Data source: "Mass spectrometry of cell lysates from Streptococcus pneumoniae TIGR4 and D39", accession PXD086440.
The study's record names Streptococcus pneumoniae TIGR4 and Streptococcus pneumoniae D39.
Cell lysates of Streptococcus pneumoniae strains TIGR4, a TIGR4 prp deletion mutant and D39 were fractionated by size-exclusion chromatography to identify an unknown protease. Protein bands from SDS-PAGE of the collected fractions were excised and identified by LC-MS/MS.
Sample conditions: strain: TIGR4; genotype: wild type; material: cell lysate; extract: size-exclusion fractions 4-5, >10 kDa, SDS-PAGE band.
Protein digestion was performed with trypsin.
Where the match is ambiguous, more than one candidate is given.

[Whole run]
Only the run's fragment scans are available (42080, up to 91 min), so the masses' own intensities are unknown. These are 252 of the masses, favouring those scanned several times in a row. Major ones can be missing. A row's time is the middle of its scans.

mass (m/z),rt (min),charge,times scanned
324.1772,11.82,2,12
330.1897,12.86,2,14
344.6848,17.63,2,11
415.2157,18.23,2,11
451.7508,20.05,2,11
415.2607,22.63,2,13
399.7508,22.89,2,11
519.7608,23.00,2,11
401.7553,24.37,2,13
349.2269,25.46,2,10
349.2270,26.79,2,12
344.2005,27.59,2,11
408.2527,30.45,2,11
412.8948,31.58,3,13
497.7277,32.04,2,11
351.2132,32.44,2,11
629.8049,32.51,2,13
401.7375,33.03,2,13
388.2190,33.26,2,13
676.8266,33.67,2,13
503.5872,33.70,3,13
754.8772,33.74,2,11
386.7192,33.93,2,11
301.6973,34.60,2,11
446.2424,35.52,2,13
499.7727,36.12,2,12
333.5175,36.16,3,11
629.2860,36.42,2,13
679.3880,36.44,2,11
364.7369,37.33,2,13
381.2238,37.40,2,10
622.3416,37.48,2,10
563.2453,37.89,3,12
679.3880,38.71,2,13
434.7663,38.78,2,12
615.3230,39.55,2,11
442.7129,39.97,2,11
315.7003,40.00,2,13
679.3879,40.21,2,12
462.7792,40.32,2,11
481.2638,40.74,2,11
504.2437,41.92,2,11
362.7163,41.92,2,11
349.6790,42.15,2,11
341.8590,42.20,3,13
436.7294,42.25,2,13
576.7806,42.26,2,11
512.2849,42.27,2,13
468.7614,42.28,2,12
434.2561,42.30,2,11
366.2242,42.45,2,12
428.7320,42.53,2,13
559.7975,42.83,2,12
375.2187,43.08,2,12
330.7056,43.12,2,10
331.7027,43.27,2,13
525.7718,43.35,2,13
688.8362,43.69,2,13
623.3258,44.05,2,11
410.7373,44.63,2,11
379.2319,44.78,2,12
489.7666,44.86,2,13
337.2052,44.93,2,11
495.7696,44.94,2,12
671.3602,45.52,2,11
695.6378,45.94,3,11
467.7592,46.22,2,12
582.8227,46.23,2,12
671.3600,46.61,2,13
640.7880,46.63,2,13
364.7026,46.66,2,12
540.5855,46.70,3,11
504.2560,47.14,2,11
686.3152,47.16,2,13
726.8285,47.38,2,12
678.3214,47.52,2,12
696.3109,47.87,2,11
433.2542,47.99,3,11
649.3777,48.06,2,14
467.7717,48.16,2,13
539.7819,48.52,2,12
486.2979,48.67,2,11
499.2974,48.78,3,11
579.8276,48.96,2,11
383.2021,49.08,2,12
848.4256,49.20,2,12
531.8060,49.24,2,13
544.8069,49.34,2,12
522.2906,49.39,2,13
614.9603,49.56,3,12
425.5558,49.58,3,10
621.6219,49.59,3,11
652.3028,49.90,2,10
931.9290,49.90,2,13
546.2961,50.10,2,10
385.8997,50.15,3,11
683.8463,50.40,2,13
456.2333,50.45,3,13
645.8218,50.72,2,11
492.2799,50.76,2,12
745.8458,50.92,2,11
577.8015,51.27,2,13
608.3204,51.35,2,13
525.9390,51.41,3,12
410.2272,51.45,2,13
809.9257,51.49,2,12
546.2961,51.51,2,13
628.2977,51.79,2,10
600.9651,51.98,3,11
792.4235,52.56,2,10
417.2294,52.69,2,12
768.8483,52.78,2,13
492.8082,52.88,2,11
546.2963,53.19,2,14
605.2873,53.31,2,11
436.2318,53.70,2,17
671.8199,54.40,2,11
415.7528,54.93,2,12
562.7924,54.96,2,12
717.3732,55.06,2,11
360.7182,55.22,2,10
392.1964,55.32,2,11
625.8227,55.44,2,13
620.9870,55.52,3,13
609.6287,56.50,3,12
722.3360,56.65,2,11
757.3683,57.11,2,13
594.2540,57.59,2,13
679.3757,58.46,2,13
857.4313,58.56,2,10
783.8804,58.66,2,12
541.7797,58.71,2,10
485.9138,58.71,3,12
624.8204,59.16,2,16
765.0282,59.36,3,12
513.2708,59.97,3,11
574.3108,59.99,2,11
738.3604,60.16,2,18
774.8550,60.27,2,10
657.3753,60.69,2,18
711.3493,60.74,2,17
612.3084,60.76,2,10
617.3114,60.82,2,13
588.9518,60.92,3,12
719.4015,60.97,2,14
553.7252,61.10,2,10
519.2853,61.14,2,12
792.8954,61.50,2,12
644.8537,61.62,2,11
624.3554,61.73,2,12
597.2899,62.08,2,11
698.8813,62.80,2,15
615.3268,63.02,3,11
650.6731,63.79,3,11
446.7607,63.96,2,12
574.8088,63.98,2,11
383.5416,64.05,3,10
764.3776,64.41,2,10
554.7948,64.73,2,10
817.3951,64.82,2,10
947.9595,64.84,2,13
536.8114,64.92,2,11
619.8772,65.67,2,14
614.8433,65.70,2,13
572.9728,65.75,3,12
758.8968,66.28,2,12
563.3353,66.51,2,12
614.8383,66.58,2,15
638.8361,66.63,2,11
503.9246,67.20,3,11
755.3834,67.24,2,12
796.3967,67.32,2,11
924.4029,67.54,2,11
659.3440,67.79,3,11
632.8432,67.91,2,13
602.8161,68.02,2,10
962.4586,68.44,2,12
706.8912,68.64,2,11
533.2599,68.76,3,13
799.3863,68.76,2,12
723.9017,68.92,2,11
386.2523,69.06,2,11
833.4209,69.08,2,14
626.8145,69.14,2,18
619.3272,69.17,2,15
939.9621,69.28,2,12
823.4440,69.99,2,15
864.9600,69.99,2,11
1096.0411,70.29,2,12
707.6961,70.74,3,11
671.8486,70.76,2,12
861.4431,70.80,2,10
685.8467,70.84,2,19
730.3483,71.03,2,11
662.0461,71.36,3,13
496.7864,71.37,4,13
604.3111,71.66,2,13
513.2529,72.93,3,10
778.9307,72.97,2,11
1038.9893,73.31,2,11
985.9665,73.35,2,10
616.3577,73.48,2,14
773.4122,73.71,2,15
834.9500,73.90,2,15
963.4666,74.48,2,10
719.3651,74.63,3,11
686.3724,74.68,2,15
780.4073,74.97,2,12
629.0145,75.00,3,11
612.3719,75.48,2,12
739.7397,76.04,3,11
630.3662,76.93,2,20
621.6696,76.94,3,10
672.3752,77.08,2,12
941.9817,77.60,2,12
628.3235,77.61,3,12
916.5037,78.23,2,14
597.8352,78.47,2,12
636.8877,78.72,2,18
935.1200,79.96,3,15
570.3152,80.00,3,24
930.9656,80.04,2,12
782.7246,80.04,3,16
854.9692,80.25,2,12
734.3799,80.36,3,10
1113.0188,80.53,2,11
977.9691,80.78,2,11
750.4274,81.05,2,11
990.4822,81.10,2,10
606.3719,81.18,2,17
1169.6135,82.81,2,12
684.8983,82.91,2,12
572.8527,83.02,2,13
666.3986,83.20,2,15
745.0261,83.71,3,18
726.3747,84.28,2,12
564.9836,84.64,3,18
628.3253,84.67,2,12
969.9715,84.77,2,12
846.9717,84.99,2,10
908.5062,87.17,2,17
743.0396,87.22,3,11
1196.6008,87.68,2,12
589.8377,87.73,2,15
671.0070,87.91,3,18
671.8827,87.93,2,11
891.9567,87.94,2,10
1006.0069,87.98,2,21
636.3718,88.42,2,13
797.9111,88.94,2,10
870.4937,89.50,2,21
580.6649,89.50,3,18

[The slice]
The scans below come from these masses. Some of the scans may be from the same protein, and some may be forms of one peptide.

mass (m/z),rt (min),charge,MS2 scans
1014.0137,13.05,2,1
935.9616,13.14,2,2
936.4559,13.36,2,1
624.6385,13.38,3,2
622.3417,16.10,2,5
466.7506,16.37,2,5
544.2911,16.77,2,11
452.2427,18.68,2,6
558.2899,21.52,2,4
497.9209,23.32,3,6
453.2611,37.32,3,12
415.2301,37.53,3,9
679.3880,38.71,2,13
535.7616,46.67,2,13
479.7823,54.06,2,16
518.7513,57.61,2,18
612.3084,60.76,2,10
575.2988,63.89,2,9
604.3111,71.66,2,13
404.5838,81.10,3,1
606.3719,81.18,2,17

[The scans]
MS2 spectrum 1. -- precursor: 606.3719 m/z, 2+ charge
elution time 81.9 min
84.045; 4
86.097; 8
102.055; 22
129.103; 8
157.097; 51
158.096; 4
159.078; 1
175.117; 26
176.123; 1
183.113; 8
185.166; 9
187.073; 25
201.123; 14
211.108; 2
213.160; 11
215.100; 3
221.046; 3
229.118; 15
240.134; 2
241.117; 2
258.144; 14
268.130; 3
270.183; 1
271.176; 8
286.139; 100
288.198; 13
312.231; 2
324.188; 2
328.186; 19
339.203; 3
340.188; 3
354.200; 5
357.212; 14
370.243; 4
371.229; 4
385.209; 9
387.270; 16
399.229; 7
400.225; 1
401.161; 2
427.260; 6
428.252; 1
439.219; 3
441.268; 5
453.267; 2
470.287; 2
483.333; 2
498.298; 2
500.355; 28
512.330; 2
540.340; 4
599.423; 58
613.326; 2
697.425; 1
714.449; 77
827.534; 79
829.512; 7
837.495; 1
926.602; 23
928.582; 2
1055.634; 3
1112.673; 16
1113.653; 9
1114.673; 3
Marked peaks:
ion	m/z
y1 +R	175.117
y3 +VL	387.270
y4 +L	500.355
y5 +V	599.423
y6 +D	714.449
y7 +L	827.534
y8 +V	926.602
y10 +GE	1112.673
b2 +VG	157.097
b3 +E	286.139
b4 +V	385.209
y2-NH3	271.176
y3-NH3	370.243
y4-NH3	483.333
y6-NH3	697.425
b3-H2O	268.130
a2	129.103
a3	258.144
a4	357.212
internal VL-CO	185.166
internal EV-CO	201.123
internal EV-H2O	211.108
internal VL	213.160
internal EV	229.118
internal VLD	328.186
internal LDVL	441.268
immonium E-H2O	84.045
immonium L/I	86.097
immonium E	102.055
Hits:
* VGEVLDVLVLR, probability 99%
Protein: Small ribosomal subunit protein bS1 (rpsA, Q8CWR9)

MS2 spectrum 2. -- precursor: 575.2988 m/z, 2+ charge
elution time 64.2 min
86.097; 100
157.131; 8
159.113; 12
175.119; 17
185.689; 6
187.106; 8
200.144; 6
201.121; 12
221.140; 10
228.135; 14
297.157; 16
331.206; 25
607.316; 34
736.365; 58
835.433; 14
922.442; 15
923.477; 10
Marked peaks:
ion	m/z
y1 +R	175.119
y3 +GV	331.206
y5 +FE	607.316
y6 +E	736.365
y7 +V	835.433
b3 +GGL	228.135
b4-H2O	297.157
internal SV-CO	159.113
internal SV	187.106
immonium L/I	86.097
Hits:
* GGLSVEFEGVR, probability 99%
Protein: Small ribosomal subunit protein bS1 (rpsA, Q8CWR9)

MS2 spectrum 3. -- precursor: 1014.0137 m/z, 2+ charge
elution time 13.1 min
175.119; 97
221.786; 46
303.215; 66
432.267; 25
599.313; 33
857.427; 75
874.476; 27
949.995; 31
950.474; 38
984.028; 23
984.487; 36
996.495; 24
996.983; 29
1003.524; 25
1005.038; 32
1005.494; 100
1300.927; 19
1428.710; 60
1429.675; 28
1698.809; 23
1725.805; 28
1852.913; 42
Marked peaks:
ion	m/z
y1 +R	175.119
y2 +K	303.215
y7	874.476
y8 +E	1003.524
y12	1428.710
y14++ +ER	857.427
b5	599.313
b16	1852.913
precursor-NH3++	1005.494
Hits:
* ALEERPAQEEGQKEEKR, probability 90%
Protein: Small ribosomal subunit protein bS1 (rpsA, Q8CWR9)

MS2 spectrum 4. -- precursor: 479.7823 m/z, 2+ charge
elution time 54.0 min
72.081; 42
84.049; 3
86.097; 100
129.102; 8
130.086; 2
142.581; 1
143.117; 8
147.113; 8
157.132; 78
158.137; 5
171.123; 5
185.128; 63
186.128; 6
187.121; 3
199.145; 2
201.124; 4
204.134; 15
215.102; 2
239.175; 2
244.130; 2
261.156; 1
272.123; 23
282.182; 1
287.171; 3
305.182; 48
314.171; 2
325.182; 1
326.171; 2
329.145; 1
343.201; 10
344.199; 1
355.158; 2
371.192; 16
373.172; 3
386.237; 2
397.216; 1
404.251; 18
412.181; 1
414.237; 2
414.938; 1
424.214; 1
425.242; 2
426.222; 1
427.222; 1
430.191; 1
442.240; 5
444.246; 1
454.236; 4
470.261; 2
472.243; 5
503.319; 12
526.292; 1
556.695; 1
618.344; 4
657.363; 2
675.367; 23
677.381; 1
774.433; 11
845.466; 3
Marked peaks:
ion	m/z
y1 +K	147.113
y2 +G	204.134
y3 +T	305.182
y4 +V	404.251
y5 +V	503.319
y6 +D	618.344
y7 +G	675.367
y8 +V	774.433
y9 +A	845.466
b2 +LA	185.128
y1-H2O	129.102
y1-NH3	130.086
y3-H2O	287.171
y4-H2O	386.237
y7-H2O	657.363
y9-H2O++	414.237
a2	157.132
internal VV	199.145
internal VT	201.124
internal DV	215.102
internal VGD	272.123
internal DVV	314.171
internal VGDV	371.192
immonium V	72.081
immonium L/I	86.097
a2 13C	158.137
Hits:
* LAVGDVVTGK, probability 99%
Protein: Small ribosomal subunit protein bS1 (rpsA, Q8CWR9)

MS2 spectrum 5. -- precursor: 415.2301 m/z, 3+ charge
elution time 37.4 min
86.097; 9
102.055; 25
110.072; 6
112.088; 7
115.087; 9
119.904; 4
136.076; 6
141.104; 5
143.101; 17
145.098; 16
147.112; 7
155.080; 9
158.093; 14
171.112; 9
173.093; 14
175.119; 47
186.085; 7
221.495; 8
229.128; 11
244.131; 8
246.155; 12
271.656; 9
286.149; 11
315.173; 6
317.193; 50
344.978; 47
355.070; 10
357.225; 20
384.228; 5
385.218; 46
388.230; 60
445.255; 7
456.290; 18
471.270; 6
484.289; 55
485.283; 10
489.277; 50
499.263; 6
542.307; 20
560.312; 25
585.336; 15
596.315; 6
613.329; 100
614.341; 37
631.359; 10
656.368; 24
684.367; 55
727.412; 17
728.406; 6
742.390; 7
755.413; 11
Marked peaks:
ion	m/z
y1 +R	175.119
y2 +A	246.155
y3 +A	317.193
y4 +A	388.230
y5 +T	489.277
y6 +A	560.312
y7 +A	631.359
b2 +RE	286.149
b3 +V	385.218
b4 +V	484.289
b5 +E	613.329
b6 +A	684.367
b7 +A	755.413
y1-NH3	158.093
y2-NH3	229.128
y5-H2O	471.270
y6-H2O	542.307
y6-H2O++	271.656
y8-H2O	742.390
a3	357.225
a4	456.290
a5	585.336
a6	656.368
a7	727.412
internal AT-CO	145.098
internal AT-H2O	155.080
internal AT	173.093
internal AAT	244.131
immonium E	102.055
immonium R-NH3	112.088
Hits:
* REVVEAATAAAR, probability 99%
Protein: Small ribosomal subunit protein bS1 (rpsA, Q8CWR9)

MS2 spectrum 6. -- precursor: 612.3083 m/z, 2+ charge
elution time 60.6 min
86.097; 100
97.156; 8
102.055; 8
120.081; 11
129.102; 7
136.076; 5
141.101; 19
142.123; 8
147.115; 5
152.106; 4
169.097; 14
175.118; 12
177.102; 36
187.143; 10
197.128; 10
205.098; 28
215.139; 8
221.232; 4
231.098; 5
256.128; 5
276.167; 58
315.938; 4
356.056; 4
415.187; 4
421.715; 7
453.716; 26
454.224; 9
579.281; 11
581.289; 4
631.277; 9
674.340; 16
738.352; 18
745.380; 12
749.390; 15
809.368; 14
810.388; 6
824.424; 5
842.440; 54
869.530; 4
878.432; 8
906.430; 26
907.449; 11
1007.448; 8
Marked peaks:
ion	m/z
y1 +R	175.118
y2 +T	276.167
y6	738.352
y7 +A	809.368
y8 +P	906.430
y8++	453.716
b2 +GF	205.098
y6-CH4SO	674.340
y7-CH4SO	745.380
a2	177.102
internal PA-CO	141.101
internal PA	169.097
internal PAS	256.128
immonium L/I	86.097
immonium F	120.081
Hits:
* GFIPASM(ox)LDTR, probability 99%
Protein: Small ribosomal subunit protein bS1 (rpsA, Q8CWR9)

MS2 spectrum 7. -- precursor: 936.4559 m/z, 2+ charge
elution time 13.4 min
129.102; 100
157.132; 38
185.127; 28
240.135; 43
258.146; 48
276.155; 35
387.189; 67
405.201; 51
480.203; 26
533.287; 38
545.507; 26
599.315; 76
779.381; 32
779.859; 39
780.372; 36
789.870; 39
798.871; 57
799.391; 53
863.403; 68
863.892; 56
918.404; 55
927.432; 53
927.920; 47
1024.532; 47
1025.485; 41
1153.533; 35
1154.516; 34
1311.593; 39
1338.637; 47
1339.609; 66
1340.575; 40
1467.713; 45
Marked peaks:
ion	m/z
y2 +EK	276.155
y3 +E	405.201
y4 +K	533.287
y13++	779.859
b2 +AL	185.127
b5 +EER	599.315
b9	1025.485
b10 +E	1154.516
b12 +GQ	1339.609
b13 +K	1467.713
b14++ +E	798.871
b15++ +E	863.403
y1-H2O	129.102
y2-H2O	258.146
y3-H2O	387.189
b14-H2O++	789.870
a2	157.132
precursor-H2O++	927.432
Hits:
* ALEERPAQ(deam)EEGQKEEK, probability 80%
* ALEERPAQEEGQ(deam)KEEK, probability 10%
Localization is not certain.
Protein: Small ribosomal subunit protein bS1 (rpsA, Q8CWR9)

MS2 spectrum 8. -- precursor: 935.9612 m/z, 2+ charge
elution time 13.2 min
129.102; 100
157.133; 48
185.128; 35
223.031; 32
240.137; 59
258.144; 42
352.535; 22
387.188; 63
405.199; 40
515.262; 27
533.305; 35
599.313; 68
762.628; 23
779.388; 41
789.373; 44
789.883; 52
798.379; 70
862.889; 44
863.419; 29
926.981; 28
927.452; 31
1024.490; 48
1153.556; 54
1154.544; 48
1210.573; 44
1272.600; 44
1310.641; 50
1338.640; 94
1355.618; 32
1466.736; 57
Relative to scan 3, the neutral mass is about 156.11 Da lighter. Shared peaks include scan 3's b5. Moved by the same mass, divided by the ion's charge: that scan's y12 to 1272.600 (y11 here), y14++ to 779.388 (y13++ here).
Marked peaks:
ion	m/z
y3 +EEK	405.199
y11	1272.600
y13++ +ER	779.388
b2 +AL	185.128
b5 +EER	599.313
b9	1024.490
b10 +E	1153.556
b11 +G	1210.573
b12 +Q	1338.640
b13 +K	1466.736
b14++ +E	798.379
y1-H2O	129.102
y2-H2O	258.144
y3-H2O	387.188
b14-H2O++	789.373
b14-NH3++	789.883
a2	157.133
a12	1310.641
precursor-NH3++	927.452
Hits:
* ALEERPAQEEGQKEEK, probability 99%
Protein: Small ribosomal subunit protein bS1 (rpsA, Q8CWR9)

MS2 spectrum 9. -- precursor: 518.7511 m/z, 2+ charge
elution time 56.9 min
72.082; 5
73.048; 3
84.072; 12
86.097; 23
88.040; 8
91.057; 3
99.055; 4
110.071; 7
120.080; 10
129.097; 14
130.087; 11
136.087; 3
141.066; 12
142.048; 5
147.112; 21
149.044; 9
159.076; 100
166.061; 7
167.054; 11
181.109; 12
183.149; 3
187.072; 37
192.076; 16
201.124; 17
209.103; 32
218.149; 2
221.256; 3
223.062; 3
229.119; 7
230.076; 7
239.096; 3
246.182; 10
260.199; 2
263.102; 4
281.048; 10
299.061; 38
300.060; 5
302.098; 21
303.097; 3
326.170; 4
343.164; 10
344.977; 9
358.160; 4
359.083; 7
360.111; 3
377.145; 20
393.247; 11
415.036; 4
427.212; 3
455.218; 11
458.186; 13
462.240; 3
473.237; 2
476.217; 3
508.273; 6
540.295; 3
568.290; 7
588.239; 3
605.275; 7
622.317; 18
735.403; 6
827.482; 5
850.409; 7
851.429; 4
Marked peaks:
ion	m/z
y1 +K	147.112
y2 +V	246.182
y3 +F	393.247
y4 +D	508.273
y5 +N	622.317
y6 +I	735.403
b2 +DA	187.072
b3 +D	302.098
y1-NH3	130.087
a1	88.040
a2	159.076
internal DI-CO	201.124
internal DI	229.119
internal ND	230.076
internal DF	263.102
internal NDF	377.145
internal DIND	458.186
immonium V	72.082
immonium L/I	86.097
immonium F	120.080
Hits:
* DADINDFVK, probability 99%
Protein: Small ribosomal subunit protein bS1 (rpsA, Q8CWR9)

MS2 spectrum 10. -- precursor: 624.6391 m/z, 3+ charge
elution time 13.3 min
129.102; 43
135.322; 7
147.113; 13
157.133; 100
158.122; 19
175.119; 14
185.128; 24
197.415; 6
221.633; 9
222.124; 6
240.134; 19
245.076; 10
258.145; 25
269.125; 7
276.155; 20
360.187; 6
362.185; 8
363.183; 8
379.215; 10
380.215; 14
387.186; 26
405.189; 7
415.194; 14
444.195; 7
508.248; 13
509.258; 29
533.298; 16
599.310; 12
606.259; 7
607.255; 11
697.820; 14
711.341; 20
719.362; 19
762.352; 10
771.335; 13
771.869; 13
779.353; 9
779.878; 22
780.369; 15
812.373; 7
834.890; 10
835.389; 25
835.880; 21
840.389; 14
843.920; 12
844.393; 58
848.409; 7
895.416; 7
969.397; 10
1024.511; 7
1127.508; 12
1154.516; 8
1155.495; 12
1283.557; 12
Compared with scan 8, this peptide measures about 0.99 Da heavier. The peaks in common include scan 8's b2, b5 and b9. Moved by the same mass, divided by the ion's charge: that scan's y13++ to 779.878.
Marked peaks:
ion	m/z
y1 +K	147.113
y2 +E	276.155
y4 +KE	533.298
y6 +GQ(deam)	719.362
y6++	360.187
y7 +E	848.409
y13++	779.878
y14++ +E	844.393
b2 +AL	185.128
b5 +EER	599.310
b9	1024.511
y1-H2O	129.102
y2-H2O	258.145
y3-H2O	387.186
y14-H2O++	835.389
y14-NH3++	835.880
a2	157.133
internal EER	415.194
Hits:
* ALEERPAQEEGQ(deam)KEEK, probability 98%
Protein: Small ribosomal subunit protein bS1 (rpsA, Q8CWR9)

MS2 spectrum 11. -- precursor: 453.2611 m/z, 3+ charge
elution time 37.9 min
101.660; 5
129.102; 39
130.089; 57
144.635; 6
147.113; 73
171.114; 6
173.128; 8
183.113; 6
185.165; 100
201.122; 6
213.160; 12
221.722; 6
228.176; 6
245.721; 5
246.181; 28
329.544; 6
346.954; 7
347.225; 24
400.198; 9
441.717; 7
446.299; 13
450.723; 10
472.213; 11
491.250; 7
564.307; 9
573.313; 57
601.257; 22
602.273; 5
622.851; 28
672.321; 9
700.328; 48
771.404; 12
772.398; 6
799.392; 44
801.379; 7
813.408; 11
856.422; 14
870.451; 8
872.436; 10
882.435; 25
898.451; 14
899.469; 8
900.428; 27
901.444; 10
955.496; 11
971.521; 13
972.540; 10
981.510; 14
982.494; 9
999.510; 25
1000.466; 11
Marked peaks:
ion	m/z
y1 +K	147.113
y2 +V	246.181
y3 +T	347.225
y4 +V	446.299
y10++	573.313
y11++ +V	622.851
b2 +LV	213.160
b7	813.408
y1-H2O	129.102
y10-H2O++	564.307
a2	185.165
internal GREE	472.213
Hits:
* LVGREEEVVTVK, probability 99%
Protein: Small ribosomal subunit protein bS1 (rpsA, Q8CWR9)

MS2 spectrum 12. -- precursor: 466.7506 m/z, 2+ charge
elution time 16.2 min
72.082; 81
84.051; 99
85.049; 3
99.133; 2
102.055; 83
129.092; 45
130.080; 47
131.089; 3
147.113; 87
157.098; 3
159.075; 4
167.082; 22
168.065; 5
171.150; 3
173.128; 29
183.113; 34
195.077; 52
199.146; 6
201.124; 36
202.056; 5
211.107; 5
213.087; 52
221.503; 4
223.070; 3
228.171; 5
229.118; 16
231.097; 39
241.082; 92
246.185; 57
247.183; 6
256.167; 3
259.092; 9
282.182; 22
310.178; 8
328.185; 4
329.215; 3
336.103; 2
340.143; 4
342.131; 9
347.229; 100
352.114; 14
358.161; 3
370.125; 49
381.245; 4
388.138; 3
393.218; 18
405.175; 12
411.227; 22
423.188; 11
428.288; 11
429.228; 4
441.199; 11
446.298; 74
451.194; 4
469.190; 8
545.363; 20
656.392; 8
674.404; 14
Compared with scan 11, the neutral mass is about 425.27 Da lighter. Shared peaks include scan 11's y1, y2, y3 and y4. Shifted by that mass: that scan's b7 to 388.138 (b3 here).
Marked peaks:
ion	m/z
y1 +K	147.113
y2 +V	246.185
y3 +T	347.229
y4 +V	446.298
y5 +V	545.363
y6 +E	674.404
b2 +EE	259.092
b3 +E	388.138
y2-H2O	228.171
y3-H2O	329.215
y4-H2O	428.288
y6-H2O	656.392
y7-H2O++	393.218
b2-H2O	241.082
b3-H2O	370.125
b4-H2O	469.190
a1	102.055
a2	231.097
internal VV-CO	171.150
internal VT-CO	173.128
internal VT-H2O	183.113
internal VV	199.146
internal VT	201.124
internal EV-H2O	211.107
internal EV	229.118
internal EVV-H2O	310.178
internal EVV	328.185
internal EEV	358.161
immonium V	72.082
Hits:
* EEEVVTVK, probability 99%
Protein: Small ribosomal subunit protein bS1 (rpsA, Q8CWR9)

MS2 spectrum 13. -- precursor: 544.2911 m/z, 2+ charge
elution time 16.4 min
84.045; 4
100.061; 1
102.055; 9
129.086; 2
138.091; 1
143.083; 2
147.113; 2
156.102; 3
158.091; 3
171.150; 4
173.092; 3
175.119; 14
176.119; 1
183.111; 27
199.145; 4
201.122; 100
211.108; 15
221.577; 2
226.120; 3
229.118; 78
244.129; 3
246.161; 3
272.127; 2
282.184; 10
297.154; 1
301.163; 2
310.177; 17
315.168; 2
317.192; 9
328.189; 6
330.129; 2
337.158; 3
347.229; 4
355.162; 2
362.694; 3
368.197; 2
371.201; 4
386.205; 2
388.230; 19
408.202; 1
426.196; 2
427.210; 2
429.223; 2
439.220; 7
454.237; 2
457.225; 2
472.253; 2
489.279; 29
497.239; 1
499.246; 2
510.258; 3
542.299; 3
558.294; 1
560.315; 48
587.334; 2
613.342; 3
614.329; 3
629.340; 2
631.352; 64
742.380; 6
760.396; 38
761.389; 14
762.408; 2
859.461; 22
Compared with scan 5, this peptide measures about 156.10 Da lighter. Shared peaks include that scan's y1, y3, y4, y5, y6 and y7. Moved by the same mass: scan 5's b3 to 229.118 (b2 here), b4 to 328.189 (b3 here), b5 to 457.225 (b4 here).
Marked peaks:
ion	m/z
y1 +R	175.119
y3 +AA	317.192
y4 +A	388.230
y5 +T	489.279
y6 +A	560.315
y7 +A	631.352
y8 +E	760.396
y9 +V	859.461
b2 +EV	229.118
b3 +V	328.189
b4 +E	457.225
y1-NH3	158.091
y4-NH3	371.201
y5-NH3	472.253
y6-H2O	542.299
y7-H2O	613.342
y7-NH3	614.329
y8-H2O	742.380
b2-H2O	211.108
b3-H2O	310.177
b4-H2O	439.220
b5-H2O	510.258
a1	102.055
a2	201.122
internal AA	143.083
internal VV-CO	171.150
internal AT	173.092
internal VV	199.145
internal AAT-H2O	226.120
internal AAT	244.129
internal EAA	272.127
internal AATA	315.168
immonium E-H2O	84.045
Hits:
* EVVEAATAAAR, probability 99%
Protein: Small ribosomal subunit protein bS1 (rpsA, Q8CWR9)

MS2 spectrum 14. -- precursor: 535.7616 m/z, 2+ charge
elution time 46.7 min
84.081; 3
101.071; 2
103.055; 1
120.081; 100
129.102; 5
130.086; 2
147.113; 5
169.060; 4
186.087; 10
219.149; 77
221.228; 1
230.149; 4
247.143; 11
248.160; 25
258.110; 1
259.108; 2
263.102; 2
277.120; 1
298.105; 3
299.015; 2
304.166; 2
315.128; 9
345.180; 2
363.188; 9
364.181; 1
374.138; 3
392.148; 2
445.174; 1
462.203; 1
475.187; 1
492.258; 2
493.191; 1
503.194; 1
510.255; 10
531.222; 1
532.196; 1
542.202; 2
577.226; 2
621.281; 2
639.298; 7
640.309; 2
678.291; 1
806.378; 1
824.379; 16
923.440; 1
Marked peaks:
ion	m/z
y1 +K	147.113
y2 +T	248.160
y3 +D	363.188
y4 +F	510.255
y5 +E	639.298
y7 +GQ	824.379
y8 +V	923.440
b2 +FV	247.143
b3 +G	304.166
y1-H2O	129.102
y1-NH3	130.086
y2-H2O	230.149
y3-H2O	345.180
y5-H2O	621.281
a2	219.149
internal GQ	186.087
internal QE	258.110
internal EF-H2O	259.108
internal FD	263.102
internal EF	277.120
internal GQE	315.128
internal EFD	392.148
internal EFDT	493.191
immonium K-NH3	84.081
immonium Q	101.071
immonium F	120.081
Hits:
* FVGQEFDTK, probability 99%
Protein: Small ribosomal subunit protein bS1 (rpsA, Q8CWR9)

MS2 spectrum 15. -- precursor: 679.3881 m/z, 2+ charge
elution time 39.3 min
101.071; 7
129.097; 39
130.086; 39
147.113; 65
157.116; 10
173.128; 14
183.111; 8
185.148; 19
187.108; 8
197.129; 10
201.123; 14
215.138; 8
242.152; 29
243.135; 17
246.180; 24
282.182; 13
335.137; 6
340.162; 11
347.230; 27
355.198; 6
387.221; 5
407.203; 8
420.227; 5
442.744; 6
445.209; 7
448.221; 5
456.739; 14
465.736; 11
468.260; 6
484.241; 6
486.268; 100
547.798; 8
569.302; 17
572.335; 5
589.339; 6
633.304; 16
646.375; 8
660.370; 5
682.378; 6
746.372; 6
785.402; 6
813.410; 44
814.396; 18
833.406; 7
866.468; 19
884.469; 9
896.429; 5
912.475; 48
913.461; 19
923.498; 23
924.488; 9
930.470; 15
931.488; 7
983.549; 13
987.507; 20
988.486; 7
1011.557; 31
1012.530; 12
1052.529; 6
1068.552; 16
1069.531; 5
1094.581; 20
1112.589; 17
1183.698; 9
The same neutral mass as scan 11, in a different charge state. Shared peaks include that scan's b7, y1, y2 and y3.
Marked peaks:
ion	m/z
y1 +K	147.113
y2 +V	246.180
y3 +T	347.230
b7	813.410
b7++	407.203
b8 +V	912.475
b8++	456.739
b9 +V	1011.557
b10 +T	1112.589
y1-NH3	130.086
b8-NH3++	448.221
b10-H2O	1094.581
b10-H2O++	547.798
a9	983.549
Hits:
* LVGREEEVVTVK, probability 90%
Protein: Small ribosomal subunit protein bS1 (rpsA, Q8CWR9)
Another precursor seems to contribute: GALEGPSIM(ox)PGGQK [z=2] - b3 242.152, y5 486.268, y6 633.304, y9 930.470

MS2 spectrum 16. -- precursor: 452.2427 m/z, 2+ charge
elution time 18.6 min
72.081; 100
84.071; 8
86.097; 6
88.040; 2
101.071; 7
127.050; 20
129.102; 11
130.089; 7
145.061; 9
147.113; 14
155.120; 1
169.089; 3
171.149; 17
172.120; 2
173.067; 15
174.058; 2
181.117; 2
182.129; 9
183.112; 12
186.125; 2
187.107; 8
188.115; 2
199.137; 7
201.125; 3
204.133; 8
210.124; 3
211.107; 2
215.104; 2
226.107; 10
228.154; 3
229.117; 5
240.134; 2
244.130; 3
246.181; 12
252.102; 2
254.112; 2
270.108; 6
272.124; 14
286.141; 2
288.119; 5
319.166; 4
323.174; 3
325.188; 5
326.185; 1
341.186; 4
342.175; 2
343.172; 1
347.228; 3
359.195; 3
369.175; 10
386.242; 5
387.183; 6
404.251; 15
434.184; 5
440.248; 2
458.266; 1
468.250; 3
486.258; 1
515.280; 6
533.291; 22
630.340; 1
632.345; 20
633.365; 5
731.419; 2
Marked peaks:
ion	m/z
y1 +K	147.113
y2 +V	246.181
y3 +T	347.228
y4 +G	404.251
y5 +E	533.291
b3 +GDV	272.124
y1-H2O	129.102
y4-H2O	386.242
y5-H2O	515.280
b3-H2O	254.112
a2	145.061
a3	244.130
internal TV-H2O	183.112
internal DV-CO	187.107
internal TV	201.125
internal VE-H2O	211.107
internal DV	215.104
internal VE	229.117
internal EGT-H2O	270.108
internal VEG	286.141
internal EGT	288.119
immonium V	72.081
immonium D	88.040
Hits:
* GDVVEGTVK, probability 99%
Protein: Small ribosomal subunit protein bS1 (rpsA, Q8CWR9)

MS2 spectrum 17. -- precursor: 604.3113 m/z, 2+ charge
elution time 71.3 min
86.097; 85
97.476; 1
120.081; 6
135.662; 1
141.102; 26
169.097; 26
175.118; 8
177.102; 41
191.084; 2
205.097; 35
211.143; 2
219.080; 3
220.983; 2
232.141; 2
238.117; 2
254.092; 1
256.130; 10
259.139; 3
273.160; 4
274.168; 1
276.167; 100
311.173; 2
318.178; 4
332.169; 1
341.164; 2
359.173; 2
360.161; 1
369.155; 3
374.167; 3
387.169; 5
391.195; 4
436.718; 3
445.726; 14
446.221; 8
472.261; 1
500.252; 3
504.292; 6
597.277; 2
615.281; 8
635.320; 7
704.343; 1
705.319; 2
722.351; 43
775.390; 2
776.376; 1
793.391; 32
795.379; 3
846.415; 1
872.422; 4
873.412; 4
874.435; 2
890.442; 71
Against scan 6, the neutral mass is about 15.99 Da lighter. The peaks in common include that scan's b2, y1 and y2. Shifted by that mass, divided by the ion's charge: that scan's y6 to 722.351, y7 to 793.391, y8 to 890.442, y8++ to 445.726.
Marked peaks:
ion	m/z
y1 +R	175.118
y2 +T	276.167
y3 +D	391.195
y5 +ML	635.320
y6 +S	722.351
y7 +A	793.391
y8 +P	890.442
y8++	445.726
b2 +GF	205.097
b3 +I	318.178
b7	704.343
y2-NH3	259.139
y3-NH3	374.167
y6-NH3	705.319
y8-H2O	872.422
y8-NH3	873.412
y8-H2O++	436.718
a2	177.102
internal PA-CO	141.102
internal PA	169.097
internal SM-CO	191.084
internal IP	211.143
internal SM	219.080
internal PAS-H2O	238.117
internal PAS	256.130
internal MLD	360.161
internal PASM	387.169
internal PASML	500.252
internal PASMLD	615.281
immonium L/I	86.097
immonium F	120.081
Hits:
* GFIPASMLDTR, probability 99%
Protein: Small ribosomal subunit protein bS1 (rpsA, Q8CWR9)

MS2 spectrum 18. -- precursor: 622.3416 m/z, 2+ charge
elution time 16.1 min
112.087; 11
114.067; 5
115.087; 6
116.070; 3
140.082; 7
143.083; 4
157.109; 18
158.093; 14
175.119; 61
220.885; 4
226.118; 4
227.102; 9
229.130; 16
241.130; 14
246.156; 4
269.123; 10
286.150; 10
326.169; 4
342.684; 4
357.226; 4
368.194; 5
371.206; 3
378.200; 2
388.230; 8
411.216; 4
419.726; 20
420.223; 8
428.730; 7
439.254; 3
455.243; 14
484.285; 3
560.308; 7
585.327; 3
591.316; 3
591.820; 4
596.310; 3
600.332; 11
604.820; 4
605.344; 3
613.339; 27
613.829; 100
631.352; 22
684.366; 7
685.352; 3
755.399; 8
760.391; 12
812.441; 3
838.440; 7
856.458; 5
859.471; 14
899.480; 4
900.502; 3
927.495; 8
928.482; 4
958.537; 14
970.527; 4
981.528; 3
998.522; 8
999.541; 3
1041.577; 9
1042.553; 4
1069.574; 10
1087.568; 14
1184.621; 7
The same neutral mass as scan 5, at another charge, but 21 min earlier. The peaks in common include scan 5's b5, b6, b7, y1, y2, y4, y6 and y7.
Marked peaks:
ion	m/z
y1 +R	175.119
y2 +A	246.156
y4 +AA	388.230
y6 +AT	560.308
y7 +A	631.352
y8 +E	760.391
y9 +V	859.471
y10 +V	958.537
y11 +E	1087.568
b2 +RE	286.150
b4 +VV	484.285
b5 +E	613.339
b6 +A	684.366
b6++	342.684
b7 +A	755.399
b7++	378.200
b8 +T	856.458
b8++	428.730
b9 +A	927.495
b10 +A	998.522
b11 +A	1069.574
y1-H2O	157.109
y1-NH3	158.093
y2-NH3	229.130
y4-NH3	371.206
b2-NH3	269.123
b3-NH3	368.194
b5-NH3	596.310
b8-H2O	838.440
b8-H2O++	419.726
b8-NH3++	420.223
b9-H2O++	455.243
a3	357.226
a10	970.527
precursor-NH3++	613.829
internal AA-CO	115.087
internal AA	143.083
immonium R-NH3	112.087
Hits:
* REVVEAATAAAR, probability 99%
Protein: Small ribosomal subunit protein bS1 (rpsA, Q8CWR9)

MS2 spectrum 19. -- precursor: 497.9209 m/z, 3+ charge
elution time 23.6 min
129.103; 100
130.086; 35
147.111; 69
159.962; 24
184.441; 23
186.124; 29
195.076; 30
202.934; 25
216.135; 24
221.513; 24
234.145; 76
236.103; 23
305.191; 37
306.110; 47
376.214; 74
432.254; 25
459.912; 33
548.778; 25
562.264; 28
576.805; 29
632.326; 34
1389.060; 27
Marked peaks: nothing assigned
Hits: no reliable match

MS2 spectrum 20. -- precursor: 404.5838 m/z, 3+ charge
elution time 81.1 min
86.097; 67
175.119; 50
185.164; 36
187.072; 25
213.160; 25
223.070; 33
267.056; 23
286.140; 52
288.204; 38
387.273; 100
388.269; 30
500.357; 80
Same neutral mass as scan 1, in a different charge state. Shared peaks include that scan's b3, y1, y3 and y4.
Marked peaks:
ion	m/z
y1 +R	175.119
y2 +L	288.204
y3 +V	387.273
y4 +L	500.357
b3 +VGE	286.140
internal VL-CO	185.164
internal GE	187.072
internal VL	213.160
immonium L/I	86.097
Hits:
* VGEVLDVLVLR, probability 99%
Protein: Small ribosomal subunit protein bS1 (rpsA, Q8CWR9)

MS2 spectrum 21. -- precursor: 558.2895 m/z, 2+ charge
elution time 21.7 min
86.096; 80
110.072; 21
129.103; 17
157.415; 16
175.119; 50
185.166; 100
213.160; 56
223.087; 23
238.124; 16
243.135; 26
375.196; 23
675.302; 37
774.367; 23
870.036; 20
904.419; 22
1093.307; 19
Marked peaks:
ion	m/z
y1 +R	175.119
y3 +AE	375.196
y6 +NAD	675.302
y7 +V	774.367
b2 +VL	213.160
a2	185.166
internal LE	243.135
immonium L/I	86.096
Hits:
* VLEVNADAER, probability 99%
Protein: Small ribosomal subunit protein bS1 (rpsA, Q8CWR9)

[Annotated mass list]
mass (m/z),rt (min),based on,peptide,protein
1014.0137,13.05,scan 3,ALEERPAQEEGQKEEKR,rpsA
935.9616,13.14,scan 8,ALEERPAQEEGQKEEK,rpsA
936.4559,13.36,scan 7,ALEERPAQ(deam)EEGQKEEK (site uncertain),rpsA
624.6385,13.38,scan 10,ALEERPAQEEGQ(deam)KEEK,rpsA
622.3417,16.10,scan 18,REVVEAATAAAR,rpsA
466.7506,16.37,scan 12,EEEVVTVK,rpsA
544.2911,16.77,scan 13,EVVEAATAAAR,rpsA
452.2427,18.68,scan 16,GDVVEGTVK,rpsA
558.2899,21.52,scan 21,VLEVNADAER,rpsA
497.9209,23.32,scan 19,unassigned,-
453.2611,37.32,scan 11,LVGREEEVVTVK,rpsA
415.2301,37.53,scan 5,REVVEAATAAAR,rpsA
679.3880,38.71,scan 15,LVGREEEVVTVK,rpsA
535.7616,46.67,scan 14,FVGQEFDTK,rpsA
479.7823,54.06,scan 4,LAVGDVVTGK,rpsA
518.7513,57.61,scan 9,DADINDFVK,rpsA
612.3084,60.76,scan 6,GFIPASM(ox)LDTR,rpsA
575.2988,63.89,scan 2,GGLSVEFEGVR,rpsA
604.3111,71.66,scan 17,GFIPASMLDTR,rpsA
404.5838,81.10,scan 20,VGEVLDVLVLR,rpsA
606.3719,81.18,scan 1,VGEVLDVLVLR,rpsA

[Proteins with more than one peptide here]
- Scans 1, 2, 3, 4, 5, 6, 7, 8, 9, 10, 11, 12, 13, 14, 15, 16, 17, 18, 20 and 21: 14 peptides of Small ribosomal subunit protein bS1 (rpsA, Q8CWR9). These scans cover residues 55-74, 102-113, 120-141, 149-157, 173-184, 191-200, 279-287, 333-342 and 349-365 of its 400 residues.